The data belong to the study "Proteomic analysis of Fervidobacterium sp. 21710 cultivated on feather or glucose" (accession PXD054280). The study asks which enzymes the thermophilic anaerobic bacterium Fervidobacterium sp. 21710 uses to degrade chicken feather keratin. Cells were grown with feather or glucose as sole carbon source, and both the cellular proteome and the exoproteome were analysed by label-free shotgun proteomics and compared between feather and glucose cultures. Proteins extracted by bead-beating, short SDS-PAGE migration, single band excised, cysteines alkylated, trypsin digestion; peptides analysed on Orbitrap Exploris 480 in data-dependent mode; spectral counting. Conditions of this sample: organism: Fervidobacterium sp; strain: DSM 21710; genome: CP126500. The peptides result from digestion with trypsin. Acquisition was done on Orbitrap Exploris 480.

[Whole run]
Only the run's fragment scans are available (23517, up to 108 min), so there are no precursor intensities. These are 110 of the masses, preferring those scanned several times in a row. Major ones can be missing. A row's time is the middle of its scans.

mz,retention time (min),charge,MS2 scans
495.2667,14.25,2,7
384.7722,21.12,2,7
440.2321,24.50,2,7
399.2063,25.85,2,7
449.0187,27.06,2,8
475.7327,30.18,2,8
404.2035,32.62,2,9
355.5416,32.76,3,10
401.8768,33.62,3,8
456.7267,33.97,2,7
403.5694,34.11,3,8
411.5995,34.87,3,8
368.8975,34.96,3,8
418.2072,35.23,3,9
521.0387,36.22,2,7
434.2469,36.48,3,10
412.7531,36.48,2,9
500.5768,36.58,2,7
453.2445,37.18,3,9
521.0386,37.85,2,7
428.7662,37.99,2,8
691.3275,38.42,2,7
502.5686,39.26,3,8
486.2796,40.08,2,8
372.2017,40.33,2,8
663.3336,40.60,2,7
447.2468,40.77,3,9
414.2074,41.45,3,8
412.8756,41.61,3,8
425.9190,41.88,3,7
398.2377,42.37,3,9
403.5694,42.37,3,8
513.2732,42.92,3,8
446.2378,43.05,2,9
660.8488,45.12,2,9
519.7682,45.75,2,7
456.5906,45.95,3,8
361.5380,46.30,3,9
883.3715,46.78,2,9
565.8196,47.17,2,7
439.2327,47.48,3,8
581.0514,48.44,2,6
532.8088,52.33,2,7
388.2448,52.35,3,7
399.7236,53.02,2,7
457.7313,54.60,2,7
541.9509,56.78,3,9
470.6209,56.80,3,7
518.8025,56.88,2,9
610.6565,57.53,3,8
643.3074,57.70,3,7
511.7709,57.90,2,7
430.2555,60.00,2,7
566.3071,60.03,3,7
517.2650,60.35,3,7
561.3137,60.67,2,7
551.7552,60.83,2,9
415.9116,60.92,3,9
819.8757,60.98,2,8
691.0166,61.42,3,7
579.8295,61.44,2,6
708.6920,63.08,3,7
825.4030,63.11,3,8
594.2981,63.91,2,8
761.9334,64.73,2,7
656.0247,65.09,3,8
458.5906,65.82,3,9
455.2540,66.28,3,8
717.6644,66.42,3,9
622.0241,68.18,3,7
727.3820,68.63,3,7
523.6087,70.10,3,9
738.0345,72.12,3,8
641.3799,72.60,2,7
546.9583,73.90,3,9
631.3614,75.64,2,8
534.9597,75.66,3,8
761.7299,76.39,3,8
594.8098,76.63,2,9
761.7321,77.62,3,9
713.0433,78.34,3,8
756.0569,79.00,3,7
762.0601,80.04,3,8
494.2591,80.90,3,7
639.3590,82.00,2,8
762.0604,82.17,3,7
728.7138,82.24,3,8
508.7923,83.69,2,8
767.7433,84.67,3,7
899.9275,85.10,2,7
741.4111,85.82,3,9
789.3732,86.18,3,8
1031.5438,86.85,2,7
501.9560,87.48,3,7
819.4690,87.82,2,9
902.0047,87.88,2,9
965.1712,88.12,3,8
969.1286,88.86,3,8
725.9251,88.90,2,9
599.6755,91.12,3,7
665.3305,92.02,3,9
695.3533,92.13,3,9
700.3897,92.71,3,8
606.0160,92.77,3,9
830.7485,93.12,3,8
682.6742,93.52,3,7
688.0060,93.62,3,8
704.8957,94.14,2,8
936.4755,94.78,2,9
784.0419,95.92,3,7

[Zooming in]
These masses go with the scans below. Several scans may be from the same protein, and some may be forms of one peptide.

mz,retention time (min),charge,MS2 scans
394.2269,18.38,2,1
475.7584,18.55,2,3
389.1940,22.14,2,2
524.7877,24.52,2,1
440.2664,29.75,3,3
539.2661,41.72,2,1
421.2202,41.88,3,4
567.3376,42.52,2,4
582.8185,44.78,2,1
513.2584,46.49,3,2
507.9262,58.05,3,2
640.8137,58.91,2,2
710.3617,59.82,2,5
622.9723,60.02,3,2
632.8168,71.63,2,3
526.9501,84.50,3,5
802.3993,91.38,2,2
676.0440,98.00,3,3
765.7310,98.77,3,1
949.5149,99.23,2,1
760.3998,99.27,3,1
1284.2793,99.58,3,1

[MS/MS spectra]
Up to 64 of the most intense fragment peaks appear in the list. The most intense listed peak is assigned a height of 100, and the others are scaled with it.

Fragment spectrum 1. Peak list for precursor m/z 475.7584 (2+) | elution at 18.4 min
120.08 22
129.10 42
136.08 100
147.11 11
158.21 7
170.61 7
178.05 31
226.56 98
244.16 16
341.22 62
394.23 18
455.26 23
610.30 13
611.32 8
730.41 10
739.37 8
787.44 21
Candidate sequences:
  YGFKNPPK (99%)
Labelled peaks: 136.08 is immonium Y, 341.22 is y3+, 129.10 is y1-H2O+, 455.26 is y4+, 120.08 is immonium F, 787.44 is y7+, 394.23 is y7++, 244.16 is y2+, 610.30 is b5+, 147.11 is y1+, 730.41 is y6+

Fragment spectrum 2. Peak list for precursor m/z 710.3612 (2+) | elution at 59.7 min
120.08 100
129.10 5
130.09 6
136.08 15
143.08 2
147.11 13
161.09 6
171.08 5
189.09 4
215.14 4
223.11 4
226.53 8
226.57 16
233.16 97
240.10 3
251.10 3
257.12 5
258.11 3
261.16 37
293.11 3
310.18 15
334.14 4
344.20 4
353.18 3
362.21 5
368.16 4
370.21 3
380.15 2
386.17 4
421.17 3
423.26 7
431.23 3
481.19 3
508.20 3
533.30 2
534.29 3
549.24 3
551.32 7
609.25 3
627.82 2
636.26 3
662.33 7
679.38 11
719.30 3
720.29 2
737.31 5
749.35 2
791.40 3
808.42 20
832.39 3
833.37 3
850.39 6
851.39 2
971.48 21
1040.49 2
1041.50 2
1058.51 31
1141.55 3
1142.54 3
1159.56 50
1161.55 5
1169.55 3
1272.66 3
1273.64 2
Candidate sequences:
  FLTSYEQQLYK (99%)
Labelled peaks: 120.08 is immonium F, 233.16 is a2+, 1159.56 is y9+, 261.16 is b2+, 1058.51 is y8+, 971.48 is y7+, 808.42 is y6+, 310.18 is y2+, 136.08 is immonium Y, 147.11 is y1+, 679.38 is y5+, 551.32 is y4+, 423.26 is y3+, 161.09 is int(TS-CO), 130.09 is y1-NH3+, 362.21 is b3+, 129.10 is y1-H2O+, 257.12 is int(QQ), 171.08 is int(TS-H2O), 189.09 is int(TS), 223.11 is int(SY-CO), 368.16 is int(EQQ-H2O), 386.17 is int(EQQ), 215.14 is int(LT), 344.20 is b3-H2O+, 1141.55 is y9-H2O+, 421.17 is int(YEQ), 258.11 is int(EQ), 1272.66 is y10+, 431.23 is b4-H2O+, 251.10 is int(SY), 534.29 is y4-NH3+, 481.19 is int(TSYE), 1142.54 is y9-NH3+, 370.21 is int(QQL), 240.10 is int(EQ-H2O), 293.11 is int(YE), 508.20 is int(SYEQ), 851.39 is b7-H2O+, 380.15 is int(SYE), 627.82 is y10-H2O++

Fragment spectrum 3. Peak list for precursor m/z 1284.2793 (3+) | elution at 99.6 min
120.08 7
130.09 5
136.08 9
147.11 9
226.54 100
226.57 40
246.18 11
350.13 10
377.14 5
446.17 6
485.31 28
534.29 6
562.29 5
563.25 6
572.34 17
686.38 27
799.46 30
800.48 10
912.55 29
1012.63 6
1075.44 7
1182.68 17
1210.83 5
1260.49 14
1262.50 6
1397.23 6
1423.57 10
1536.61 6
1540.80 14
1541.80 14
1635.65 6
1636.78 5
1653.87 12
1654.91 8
Candidate sequences:
  YEGLVC[Carbamidomethyl]DFMEYLVSFGGDVLDEQ[Deamidated]GNVIINSPAAVK at M+1 (75%)
  YEGLVC[Carbamidomethyl]DFMEYLVSFGGDVLDEQGNVIINSPAAVK at M+2 (10%)
Deamidation and a 13C precursor both add about 1 Da.
Labelled peaks (top candidate): 799.46 is y8+, 912.55 is y9+, 485.31 is y5+, 686.38 is y7+, 1182.68 is y12+, 572.34 is y6+, 246.18 is y2+, 350.13 is b3+, 136.08 is immonium Y, 147.11 is y1+, 120.08 is immonium F, 534.29 is a5+, 130.09 is y1-NH3+, 377.14 is int(FGGD), 562.29 is b5+

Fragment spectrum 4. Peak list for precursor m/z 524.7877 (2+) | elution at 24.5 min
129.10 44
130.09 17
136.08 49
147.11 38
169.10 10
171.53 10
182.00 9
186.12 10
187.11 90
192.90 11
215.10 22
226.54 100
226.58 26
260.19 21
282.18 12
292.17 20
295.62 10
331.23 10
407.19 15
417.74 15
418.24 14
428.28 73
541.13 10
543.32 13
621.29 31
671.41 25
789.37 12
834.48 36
Candidate sequences:
  DVYKDPALK (99%)
Labelled peaks: 187.11 is a2+, 428.28 is y4+, 136.08 is immonium Y, 129.10 is y1-H2O+, 147.11 is y1+, 834.48 is y7+, 621.29 is b5+, 671.41 is y6+, 215.10 is b2+, 260.19 is y2+, 292.17 is int(YK), 130.09 is y1-NH3+, 417.74 is y7++, 407.19 is int(YKD), 543.32 is y5+, 789.37 is b7+, 282.18 is int(PAL), 169.10 is int(PA), 331.23 is y3+

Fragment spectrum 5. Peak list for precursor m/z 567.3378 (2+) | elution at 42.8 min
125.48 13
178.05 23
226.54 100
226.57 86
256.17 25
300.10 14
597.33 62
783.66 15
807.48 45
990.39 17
Candidate sequences:
  VGVAPLPAGPAGK (90%)
Labelled peaks: 597.33 is y7+, 807.48 is y9+, 256.17 is b3+

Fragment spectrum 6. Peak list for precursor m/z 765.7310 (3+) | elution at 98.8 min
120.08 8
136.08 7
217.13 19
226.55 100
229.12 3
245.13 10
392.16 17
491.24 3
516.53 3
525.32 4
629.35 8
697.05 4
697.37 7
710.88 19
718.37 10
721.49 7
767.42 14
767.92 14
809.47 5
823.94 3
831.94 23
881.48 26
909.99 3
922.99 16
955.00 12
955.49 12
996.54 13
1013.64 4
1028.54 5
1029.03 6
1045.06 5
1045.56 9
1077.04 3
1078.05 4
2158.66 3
Candidate sequences:
  AAPFM[Oxidation]VELYGMFINAVPRPR (99%)
Labelled peaks: 881.48 is y15++, 831.94 is y14++, 710.88 is y12++, 392.16 is int(PFM[Oxidation]), 767.92 is y13++ isotope, 767.42 is y13++, 955.00 is y16++, 718.37 is y18+++, 1045.56 is y18-CH4SO++ isotope, 629.35 is y11++, 120.08 is immonium F, 136.08 is immonium Y, 1028.54 is y17++, 1045.06 is y18-CH4SO++, 809.47 is y7+, 525.32 is y4+, 491.24 is int(PFM[Oxidation]V), 1077.04 is y18++

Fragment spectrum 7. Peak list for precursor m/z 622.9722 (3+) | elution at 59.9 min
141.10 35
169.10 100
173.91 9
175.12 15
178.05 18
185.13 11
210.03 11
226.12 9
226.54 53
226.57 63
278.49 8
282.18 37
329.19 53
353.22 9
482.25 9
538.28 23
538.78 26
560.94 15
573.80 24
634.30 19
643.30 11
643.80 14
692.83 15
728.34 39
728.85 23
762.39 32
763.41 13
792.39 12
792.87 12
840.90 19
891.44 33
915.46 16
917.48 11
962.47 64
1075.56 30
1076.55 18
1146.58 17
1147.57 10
Candidate sequences:
  VSPQAVTTYMEEEARR (90%)
Labelled peaks: 169.10 is b2-H2O+, 728.34 is y12++, 840.90 is y14++, 634.30 is y10-H2O++, 560.94 is y14+++, 175.12 is y1+, 692.83 is y11++, 643.80 is y10++ isotope, 792.39 is y13++, 643.30 is y10++

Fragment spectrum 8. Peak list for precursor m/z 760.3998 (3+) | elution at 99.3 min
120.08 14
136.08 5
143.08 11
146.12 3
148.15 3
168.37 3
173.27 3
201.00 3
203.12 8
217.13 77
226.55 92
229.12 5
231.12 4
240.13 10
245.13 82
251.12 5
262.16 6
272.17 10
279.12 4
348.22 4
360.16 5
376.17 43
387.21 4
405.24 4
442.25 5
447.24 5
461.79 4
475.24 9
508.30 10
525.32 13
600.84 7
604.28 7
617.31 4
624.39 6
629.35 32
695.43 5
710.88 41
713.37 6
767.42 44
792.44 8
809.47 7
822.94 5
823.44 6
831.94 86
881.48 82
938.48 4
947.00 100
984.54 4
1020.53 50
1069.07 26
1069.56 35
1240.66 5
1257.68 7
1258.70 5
Against scan 6, the neutral mass is about 15.99 Da lighter. Recurring here: that scan's y4+, y7+, y11++, y12++, y13++, y14++ and y15++. Moved by the same mass, divided by the ion's charge: scan 6's y16++ to 947.00, y17++ to 1020.53, y18++ to 1069.07.
Candidate sequences:
  AAPFMVELYGMFINAVPRPR (99%)
Labelled peaks: 947.00 is y16++, 831.94 is y14++, 881.48 is y15++, 245.13 is int(PF), 217.13 is int(PF-CO), 1020.53 is y17++, 767.42 is y13++, 376.17 is int(PFM), 710.88 is y12++, 629.35 is y11++, 1069.07 is y18++, 120.08 is immonium F, 525.32 is y4+, 143.08 is b2+, 508.30 is y4-NH3+, 240.13 is b3+, 272.17 is y2+, 475.24 is int(PFMV), 792.44 is y7-NH3+, 203.12 is int(MV-CO), 809.47 is y7+, 600.84 is y10++, 604.28 is int(PFMVE), 1257.68 is y11+, 624.39 is y5+, 823.44 is y14-NH3++, 695.43 is y6+, 1240.66 is y11-NH3+, 360.16 is int(MVE), 822.94 is y14-H2O++, 229.12 is int(VE), 251.12 is int(FM-CO), 136.08 is immonium Y, 617.31 is b6+, 231.12 is int(MV), 279.12 is int(FM), 387.21 is b4+, 405.24 is y7++, 348.22 is y6++, 938.48 is y16-NH3++, 461.79 is y8++

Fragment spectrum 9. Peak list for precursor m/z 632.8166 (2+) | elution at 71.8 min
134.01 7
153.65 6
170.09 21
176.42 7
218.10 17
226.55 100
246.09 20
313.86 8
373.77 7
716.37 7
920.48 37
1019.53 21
Candidate sequences:
  NMVGFVWQGAR (90%)
Labelled peaks: 920.48 is y8+, 1019.53 is y9+, 246.09 is b2+, 218.10 is a2+, 716.37 is y6+

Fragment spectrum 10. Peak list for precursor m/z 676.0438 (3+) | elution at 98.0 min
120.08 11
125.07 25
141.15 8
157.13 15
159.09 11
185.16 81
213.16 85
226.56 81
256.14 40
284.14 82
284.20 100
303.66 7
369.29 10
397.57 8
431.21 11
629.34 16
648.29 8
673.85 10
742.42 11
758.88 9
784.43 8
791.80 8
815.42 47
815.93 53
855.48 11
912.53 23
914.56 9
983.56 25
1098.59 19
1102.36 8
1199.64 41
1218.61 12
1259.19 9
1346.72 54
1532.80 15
Candidate sequences:
  IVAIPWFTDAGLLYYRK (99%)
Labelled peaks: 284.20 is b3+, 213.16 is b2+, 284.14 is int(PW), 185.16 is a2+, 1346.72 is y11+, 815.42 is y13++, 1199.64 is y10+, 256.14 is int(PW-CO), 983.56 is y8+, 912.53 is y7+, 1098.59 is y9+, 629.34 is y4+, 1532.80 is y12+, 431.21 is int(PWF), 120.08 is immonium F, 159.09 is immonium W, 742.42 is y5+, 673.85 is y11++

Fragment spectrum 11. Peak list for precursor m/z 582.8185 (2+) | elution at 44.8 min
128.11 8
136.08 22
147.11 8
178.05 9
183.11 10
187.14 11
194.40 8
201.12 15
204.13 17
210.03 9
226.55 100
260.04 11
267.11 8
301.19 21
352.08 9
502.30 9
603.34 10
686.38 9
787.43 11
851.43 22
Candidate sequences:
  VTITM[Oxidation]TAGAVGK (99%)
Labelled peaks: 851.43 is y9+, 204.13 is y2+, 201.12 is b2+, 787.43 is y9-CH4SO+, 603.34 is y7+, 183.11 is b2-H2O+, 686.38 is y8-CH4SO+, 502.30 is y6+, 147.11 is y1+

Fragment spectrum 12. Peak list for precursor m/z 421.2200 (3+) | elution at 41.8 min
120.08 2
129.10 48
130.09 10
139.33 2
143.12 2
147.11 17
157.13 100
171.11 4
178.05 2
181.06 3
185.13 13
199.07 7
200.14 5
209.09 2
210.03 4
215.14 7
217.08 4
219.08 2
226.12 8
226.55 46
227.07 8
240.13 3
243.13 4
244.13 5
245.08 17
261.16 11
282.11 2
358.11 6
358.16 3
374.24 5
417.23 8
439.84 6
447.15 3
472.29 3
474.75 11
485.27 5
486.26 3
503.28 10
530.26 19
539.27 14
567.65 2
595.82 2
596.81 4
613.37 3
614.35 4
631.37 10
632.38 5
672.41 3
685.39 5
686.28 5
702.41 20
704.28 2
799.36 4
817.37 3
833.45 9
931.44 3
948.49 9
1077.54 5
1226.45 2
Candidate sequences:
  AIEDMAKELNK (99%)
Labelled peaks: 157.13 is a2+, 129.10 is y1-H2O+, 702.41 is y6+, 530.26 is y9-H2O++, 147.11 is y1+, 245.08 is int(ED), 539.27 is y9++, 185.13 is b2+, 474.75 is y8++, 261.16 is y2+, 631.37 is y5+, 503.28 is y4+, 130.09 is y1-NH3+, 833.45 is y7+, 948.49 is y8+, 417.23 is y7++, 227.07 is int(ED-H2O), 244.13 is y2-NH3+, 374.24 is y3+, 200.14 is int(AK), 1077.54 is y9+, 485.27 is y4-H2O+, 685.39 is y6-NH3+, 614.35 is y5-NH3+, 243.13 is y4-H2O++, 217.08 is int(ED-CO), 613.37 is y5-H2O+, 447.15 is int(EDMA), 486.26 is y4-NH3+, 595.82 is y10++

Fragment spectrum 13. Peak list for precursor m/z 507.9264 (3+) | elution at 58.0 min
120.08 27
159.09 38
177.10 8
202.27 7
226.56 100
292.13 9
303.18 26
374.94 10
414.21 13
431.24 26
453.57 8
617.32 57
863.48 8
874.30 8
Candidate sequences:
  EKNMVGFVWQGAR (90%)
Labelled peaks: 617.32 is y5+, 159.09 is immonium W, 120.08 is immonium F, 431.24 is y4+, 303.18 is y3+, 414.21 is y4-NH3+

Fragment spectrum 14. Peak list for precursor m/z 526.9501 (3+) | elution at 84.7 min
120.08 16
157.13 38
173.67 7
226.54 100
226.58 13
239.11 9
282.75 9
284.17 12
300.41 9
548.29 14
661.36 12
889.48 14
Candidate sequences:
  ALQFMVDLIYTHK (90%)
Labelled peaks: 157.13 is a2+, 120.08 is immonium F, 548.29 is y4+, 889.48 is y7+, 661.36 is y5+, 284.17 is y2+

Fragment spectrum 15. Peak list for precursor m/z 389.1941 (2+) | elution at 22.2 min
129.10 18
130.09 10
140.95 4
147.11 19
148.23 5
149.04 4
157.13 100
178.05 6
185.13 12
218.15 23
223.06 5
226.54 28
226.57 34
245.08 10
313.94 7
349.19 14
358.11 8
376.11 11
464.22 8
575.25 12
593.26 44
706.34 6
Relative to scan 12, this peptide measures about 484.26 Da lighter. Shared peaks include scan 12's b2+ and y1+. Shifted by that mass: scan 12's y6+ to 218.15 (y2+ here), y7+ to 349.19 (y3+ here), y8+ to 464.22 (y4+ here), y9+ to 593.26 (y5+ here).
Candidate sequences:
  AIEDMAK (99%)
Labelled peaks: 157.13 is a2+, 593.26 is y5+, 218.15 is y2+, 147.11 is y1+, 129.10 is y1-H2O+, 349.19 is y3+, 185.13 is b2+, 575.25 is y5-H2O+, 376.11 is int(EDM), 130.09 is y1-NH3+, 245.08 is int(ED), 358.11 is int(EDM-H2O), 464.22 is y4+, 706.34 is y6+

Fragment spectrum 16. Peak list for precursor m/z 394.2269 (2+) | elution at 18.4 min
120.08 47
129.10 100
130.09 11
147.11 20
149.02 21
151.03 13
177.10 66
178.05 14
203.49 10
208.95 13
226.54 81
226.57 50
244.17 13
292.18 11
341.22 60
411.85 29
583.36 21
Against scan 1, this peptide measures about 163.06 Da lighter. Recurring here: that scan's y1+, y2+ and y3+.
Candidate sequences:
  GFKNPPK (98%)
Labelled peaks: 129.10 is y1-H2O+, 177.10 is a2+, 341.22 is y3+, 120.08 is immonium F, 583.36 is y5+, 147.11 is y1+, 244.17 is y2+, 130.09 is y1-NH3+, 292.18 is y5++

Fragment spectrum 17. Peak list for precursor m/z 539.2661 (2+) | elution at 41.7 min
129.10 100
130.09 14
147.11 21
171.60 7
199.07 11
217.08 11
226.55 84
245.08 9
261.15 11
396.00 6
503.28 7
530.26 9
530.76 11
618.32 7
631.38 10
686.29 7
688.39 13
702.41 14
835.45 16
Relative to scan 12, the neutral mass is about 184.12 Da lighter. The peaks in common include scan 12's y1+, y2+, y4+, y5+ and y6+.
Candidate sequences:
  EDMAKELNK (99%)
Labelled peaks: 129.10 is y1-H2O+, 147.11 is y1+, 702.41 is y6+, 130.09 is y1-NH3+, 530.76 is prec-NH3++, 217.08 is a2+, 261.15 is y2+, 631.38 is y5+, 530.26 is prec-H2O++, 245.08 is b2+, 503.28 is y4+, 686.29 is b6-H2O+

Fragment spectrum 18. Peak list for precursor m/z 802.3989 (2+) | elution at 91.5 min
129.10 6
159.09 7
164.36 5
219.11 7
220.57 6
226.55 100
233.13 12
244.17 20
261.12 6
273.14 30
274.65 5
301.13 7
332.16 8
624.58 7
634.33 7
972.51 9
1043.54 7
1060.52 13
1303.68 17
Candidate sequences:
  NWPYAWSLLNDPK (90%)
Labelled peaks: 273.14 is a2+, 244.17 is y2+, 1303.68 is y11+, 972.51 is y8+, 332.16 is int(PYA), 1043.54 is y9+, 159.09 is immonium W, 301.13 is b2+, 129.10 is y1-H2O+

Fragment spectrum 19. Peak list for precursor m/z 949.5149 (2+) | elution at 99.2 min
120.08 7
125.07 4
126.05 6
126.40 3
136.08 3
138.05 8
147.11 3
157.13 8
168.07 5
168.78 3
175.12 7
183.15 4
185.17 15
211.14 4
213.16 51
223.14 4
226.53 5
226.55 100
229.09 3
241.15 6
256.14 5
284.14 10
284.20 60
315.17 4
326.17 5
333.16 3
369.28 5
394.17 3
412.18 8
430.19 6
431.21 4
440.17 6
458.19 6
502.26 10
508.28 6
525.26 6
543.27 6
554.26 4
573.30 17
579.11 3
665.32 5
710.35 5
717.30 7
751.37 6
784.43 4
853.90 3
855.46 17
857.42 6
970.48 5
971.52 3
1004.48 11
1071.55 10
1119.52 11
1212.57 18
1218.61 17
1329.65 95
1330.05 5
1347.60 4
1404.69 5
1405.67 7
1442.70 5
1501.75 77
Compared with scan 10, this peptide measures about 128.09 Da lighter. Recurring here: scan 10's b2+ and b3+. Moved by the same mass: that scan's y7+ to 784.43 (y6+ here), y8+ to 855.46 (y7+ here), y9+ to 970.48 (y8+ here), y10+ to 1071.55 (y9+ here), y11+ to 1218.61 (y10+ here).
Candidate sequences:
  IVAIPWFTDAGLLYYR (99%)
Labelled peaks: 1501.75 is y12+, 284.20 is b3+, 213.16 is b2+, 1218.61 is y10+, 855.46 is y7+, 185.17 is a2+, 1071.55 is y9+, 120.08 is immonium F, 175.12 is y1+, 751.37 is y12++, 970.48 is y8+, 1404.69 is y11+, 784.43 is y6+, 136.08 is immonium Y
Another precursor seems to contribute: LDGNGIPLDFFSDVYAR, 2+, precursor 949.96. Ions: 710.35 is y6+, 857.42 is y7+, 1004.48 is y8+, 1119.52 is y9+, 1329.65 is y11+

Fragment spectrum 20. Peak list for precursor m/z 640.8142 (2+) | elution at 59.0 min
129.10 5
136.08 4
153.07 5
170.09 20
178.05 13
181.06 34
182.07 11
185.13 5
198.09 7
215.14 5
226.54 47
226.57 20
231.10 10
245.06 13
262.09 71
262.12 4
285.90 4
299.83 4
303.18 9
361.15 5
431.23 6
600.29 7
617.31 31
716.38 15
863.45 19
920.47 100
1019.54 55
Against scan 9, the neutral mass is about 16.00 Da heavier. The peaks in common include scan 9's y6+, y8+ and y9+. Moved by the same mass: scan 9's b2+ to 262.09.
Candidate sequences:
  NM[Oxidation]VGFVWQGAR (99%)
Labelled peaks: 920.47 is y8+, 262.09 is b2+, 1019.54 is y9+, 617.31 is y5+, 863.45 is y7+, 716.38 is y6+, 245.06 is b2-NH3+, 303.18 is y3+, 600.29 is y5-NH3+, 198.09 is b2-CH4SO+, 431.23 is y4+

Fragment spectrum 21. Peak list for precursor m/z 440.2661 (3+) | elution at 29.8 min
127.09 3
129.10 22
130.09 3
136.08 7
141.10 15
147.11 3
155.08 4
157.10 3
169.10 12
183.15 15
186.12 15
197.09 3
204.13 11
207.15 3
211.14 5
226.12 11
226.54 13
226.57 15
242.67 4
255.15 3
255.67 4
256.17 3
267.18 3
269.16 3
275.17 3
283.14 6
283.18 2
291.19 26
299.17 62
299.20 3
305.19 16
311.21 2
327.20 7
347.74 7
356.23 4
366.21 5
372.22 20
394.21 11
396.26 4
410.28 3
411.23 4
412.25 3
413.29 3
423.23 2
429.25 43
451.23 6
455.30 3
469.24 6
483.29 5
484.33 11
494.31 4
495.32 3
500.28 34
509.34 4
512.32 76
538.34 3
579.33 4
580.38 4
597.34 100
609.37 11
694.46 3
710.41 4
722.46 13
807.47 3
Candidate sequences:
  GKVGVAPLPAGPAGK (99%)
Labelled peaks: 597.34 is y7+, 512.32 is b6+, 299.17 is y7++, 429.25 is y5+, 500.28 is y6+, 129.10 is y1-H2O+, 372.22 is y4+, 305.19 is b7++, 183.15 is int(PL-CO), 186.12 is b2+, 722.46 is b8+, 169.10 is b2-NH3+, 226.12 is int(PAG), 394.21 is int(PAGPA), 609.37 is b7+, 484.33 is a6+, 204.13 is y2+, 327.20 is int(VGVA), 283.14 is int(GPAG), 451.23 is int(PAGPAG), 211.14 is int(PL), 494.31 is b6-H2O+, 710.41 is y8+, 155.08 is int(GP), 275.17 is y3+, 130.09 is y1-NH3+, 256.17 is int(VGV), 127.09 is int(GP-CO), 147.11 is y1+, 807.47 is y9+, 157.10 is int(VG), 694.46 is a8+, 267.18 is b3-H2O+

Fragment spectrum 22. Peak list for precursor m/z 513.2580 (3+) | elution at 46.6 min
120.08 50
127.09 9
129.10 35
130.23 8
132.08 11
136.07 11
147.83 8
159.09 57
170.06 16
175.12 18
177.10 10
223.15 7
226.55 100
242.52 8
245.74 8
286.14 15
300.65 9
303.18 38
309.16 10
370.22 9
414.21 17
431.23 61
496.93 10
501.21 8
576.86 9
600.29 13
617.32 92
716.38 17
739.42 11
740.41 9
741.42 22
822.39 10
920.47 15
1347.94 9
Against scan 13, this peptide measures about 15.99 Da heavier. Shared peaks include scan 13's y3+, y4+ and y5+.
Candidate sequences:
  EKNM[Oxidation]VGFVWQGAR (99%)
Labelled peaks: 617.32 is y5+, 431.23 is y4+, 159.09 is immonium W, 120.08 is immonium F, 303.18 is y3+, 175.12 is y1+, 716.38 is y6+, 414.21 is y4-NH3+, 920.47 is y8+, 822.39 is b7+, 309.16 is y5++, 300.65 is b5-H2O++, 501.21 is b4-H2O+

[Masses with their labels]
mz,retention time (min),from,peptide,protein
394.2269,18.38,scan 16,GFKNPPK,ABC transporter substrate-binding protein (A0A172T2P8)
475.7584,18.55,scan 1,YGFKNPPK,ABC transporter substrate-binding protein (A0A172T2P8)
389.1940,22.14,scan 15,AIEDMAK,ABC transporter substrate-binding protein (A0A172T2P8)
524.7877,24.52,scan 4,DVYKDPALK,ABC transporter substrate-binding protein (A0A172T2P8)
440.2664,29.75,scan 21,GKVGVAPLPAGPAGK,a variant or close relative of ABC transporter substrate-binding protein (A0A172T2P8)
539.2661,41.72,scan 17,EDMAKELNK,ABC transporter substrate-binding protein (A0A172T2P8)
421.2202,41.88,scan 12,AIEDMAKELNK,ABC transporter substrate-binding protein (A0A172T2P8)
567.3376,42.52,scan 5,VGVAPLPAGPAGK,a variant or close relative of ABC transporter substrate-binding protein (A0A172T2P8)
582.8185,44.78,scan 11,VTITM[Oxidation]TAGAVGK,ABC transporter substrate-binding protein (A0A172T2P8)
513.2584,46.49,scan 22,EKNM[Oxidation]VGFVWQGAR,ABC transporter substrate-binding protein (A0A172T2P8)
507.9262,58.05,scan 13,EKNMVGFVWQGAR,ABC transporter substrate-binding protein (A0A172T2P8)
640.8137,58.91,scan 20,NM[Oxidation]VGFVWQGAR,ABC transporter substrate-binding protein (A0A172T2P8)
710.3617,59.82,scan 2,FLTSYEQQLYK,ABC transporter substrate-binding protein (A0A172T2P8)
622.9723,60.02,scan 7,VSPQAVTTYMEEEARR,ABC transporter substrate-binding protein (A0A172T2P8)
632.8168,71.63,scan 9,NMVGFVWQGAR,ABC transporter substrate-binding protein (A0A172T2P8)
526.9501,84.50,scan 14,ALQFMVDLIYTHK,ABC transporter substrate-binding protein (A0A172T2P8)
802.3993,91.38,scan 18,NWPYAWSLLNDPK,ABC transporter substrate-binding protein (A0A172T2P8)
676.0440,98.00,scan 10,IVAIPWFTDAGLLYYRK,ABC transporter substrate-binding protein (A0A172T2P8)
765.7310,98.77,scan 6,AAPFM[Oxidation]VELYGMFINAVPRPR,ABC transporter substrate-binding protein (A0A172T2P8)
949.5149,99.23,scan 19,IVAIPWFTDAGLLYYR,ABC transporter substrate-binding protein (A0A172T2P8)
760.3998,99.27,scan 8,AAPFMVELYGMFINAVPRPR,ABC transporter substrate-binding protein (A0A172T2P8)
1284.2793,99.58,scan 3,YEGLVC[Carbamidomethyl]DFMEYLVSFGGDVLDEQ[Deamidated]GNVIINSPAAVK at M+1 (uncertain),ABC transporter substrate-binding protein (A0A172T2P8)

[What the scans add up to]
- Scans 1, 2, 3, 4, 5, 6, 7, 8, 9, 10, 11, 12, 13, 14, 15, 16, 17, 18, 19, 20, 21 and 22: 19 peptides of ABC transporter substrate-binding protein (JM64_04050, A0A172T2P8, Fervidobacterium pennivorans) or of its close relatives.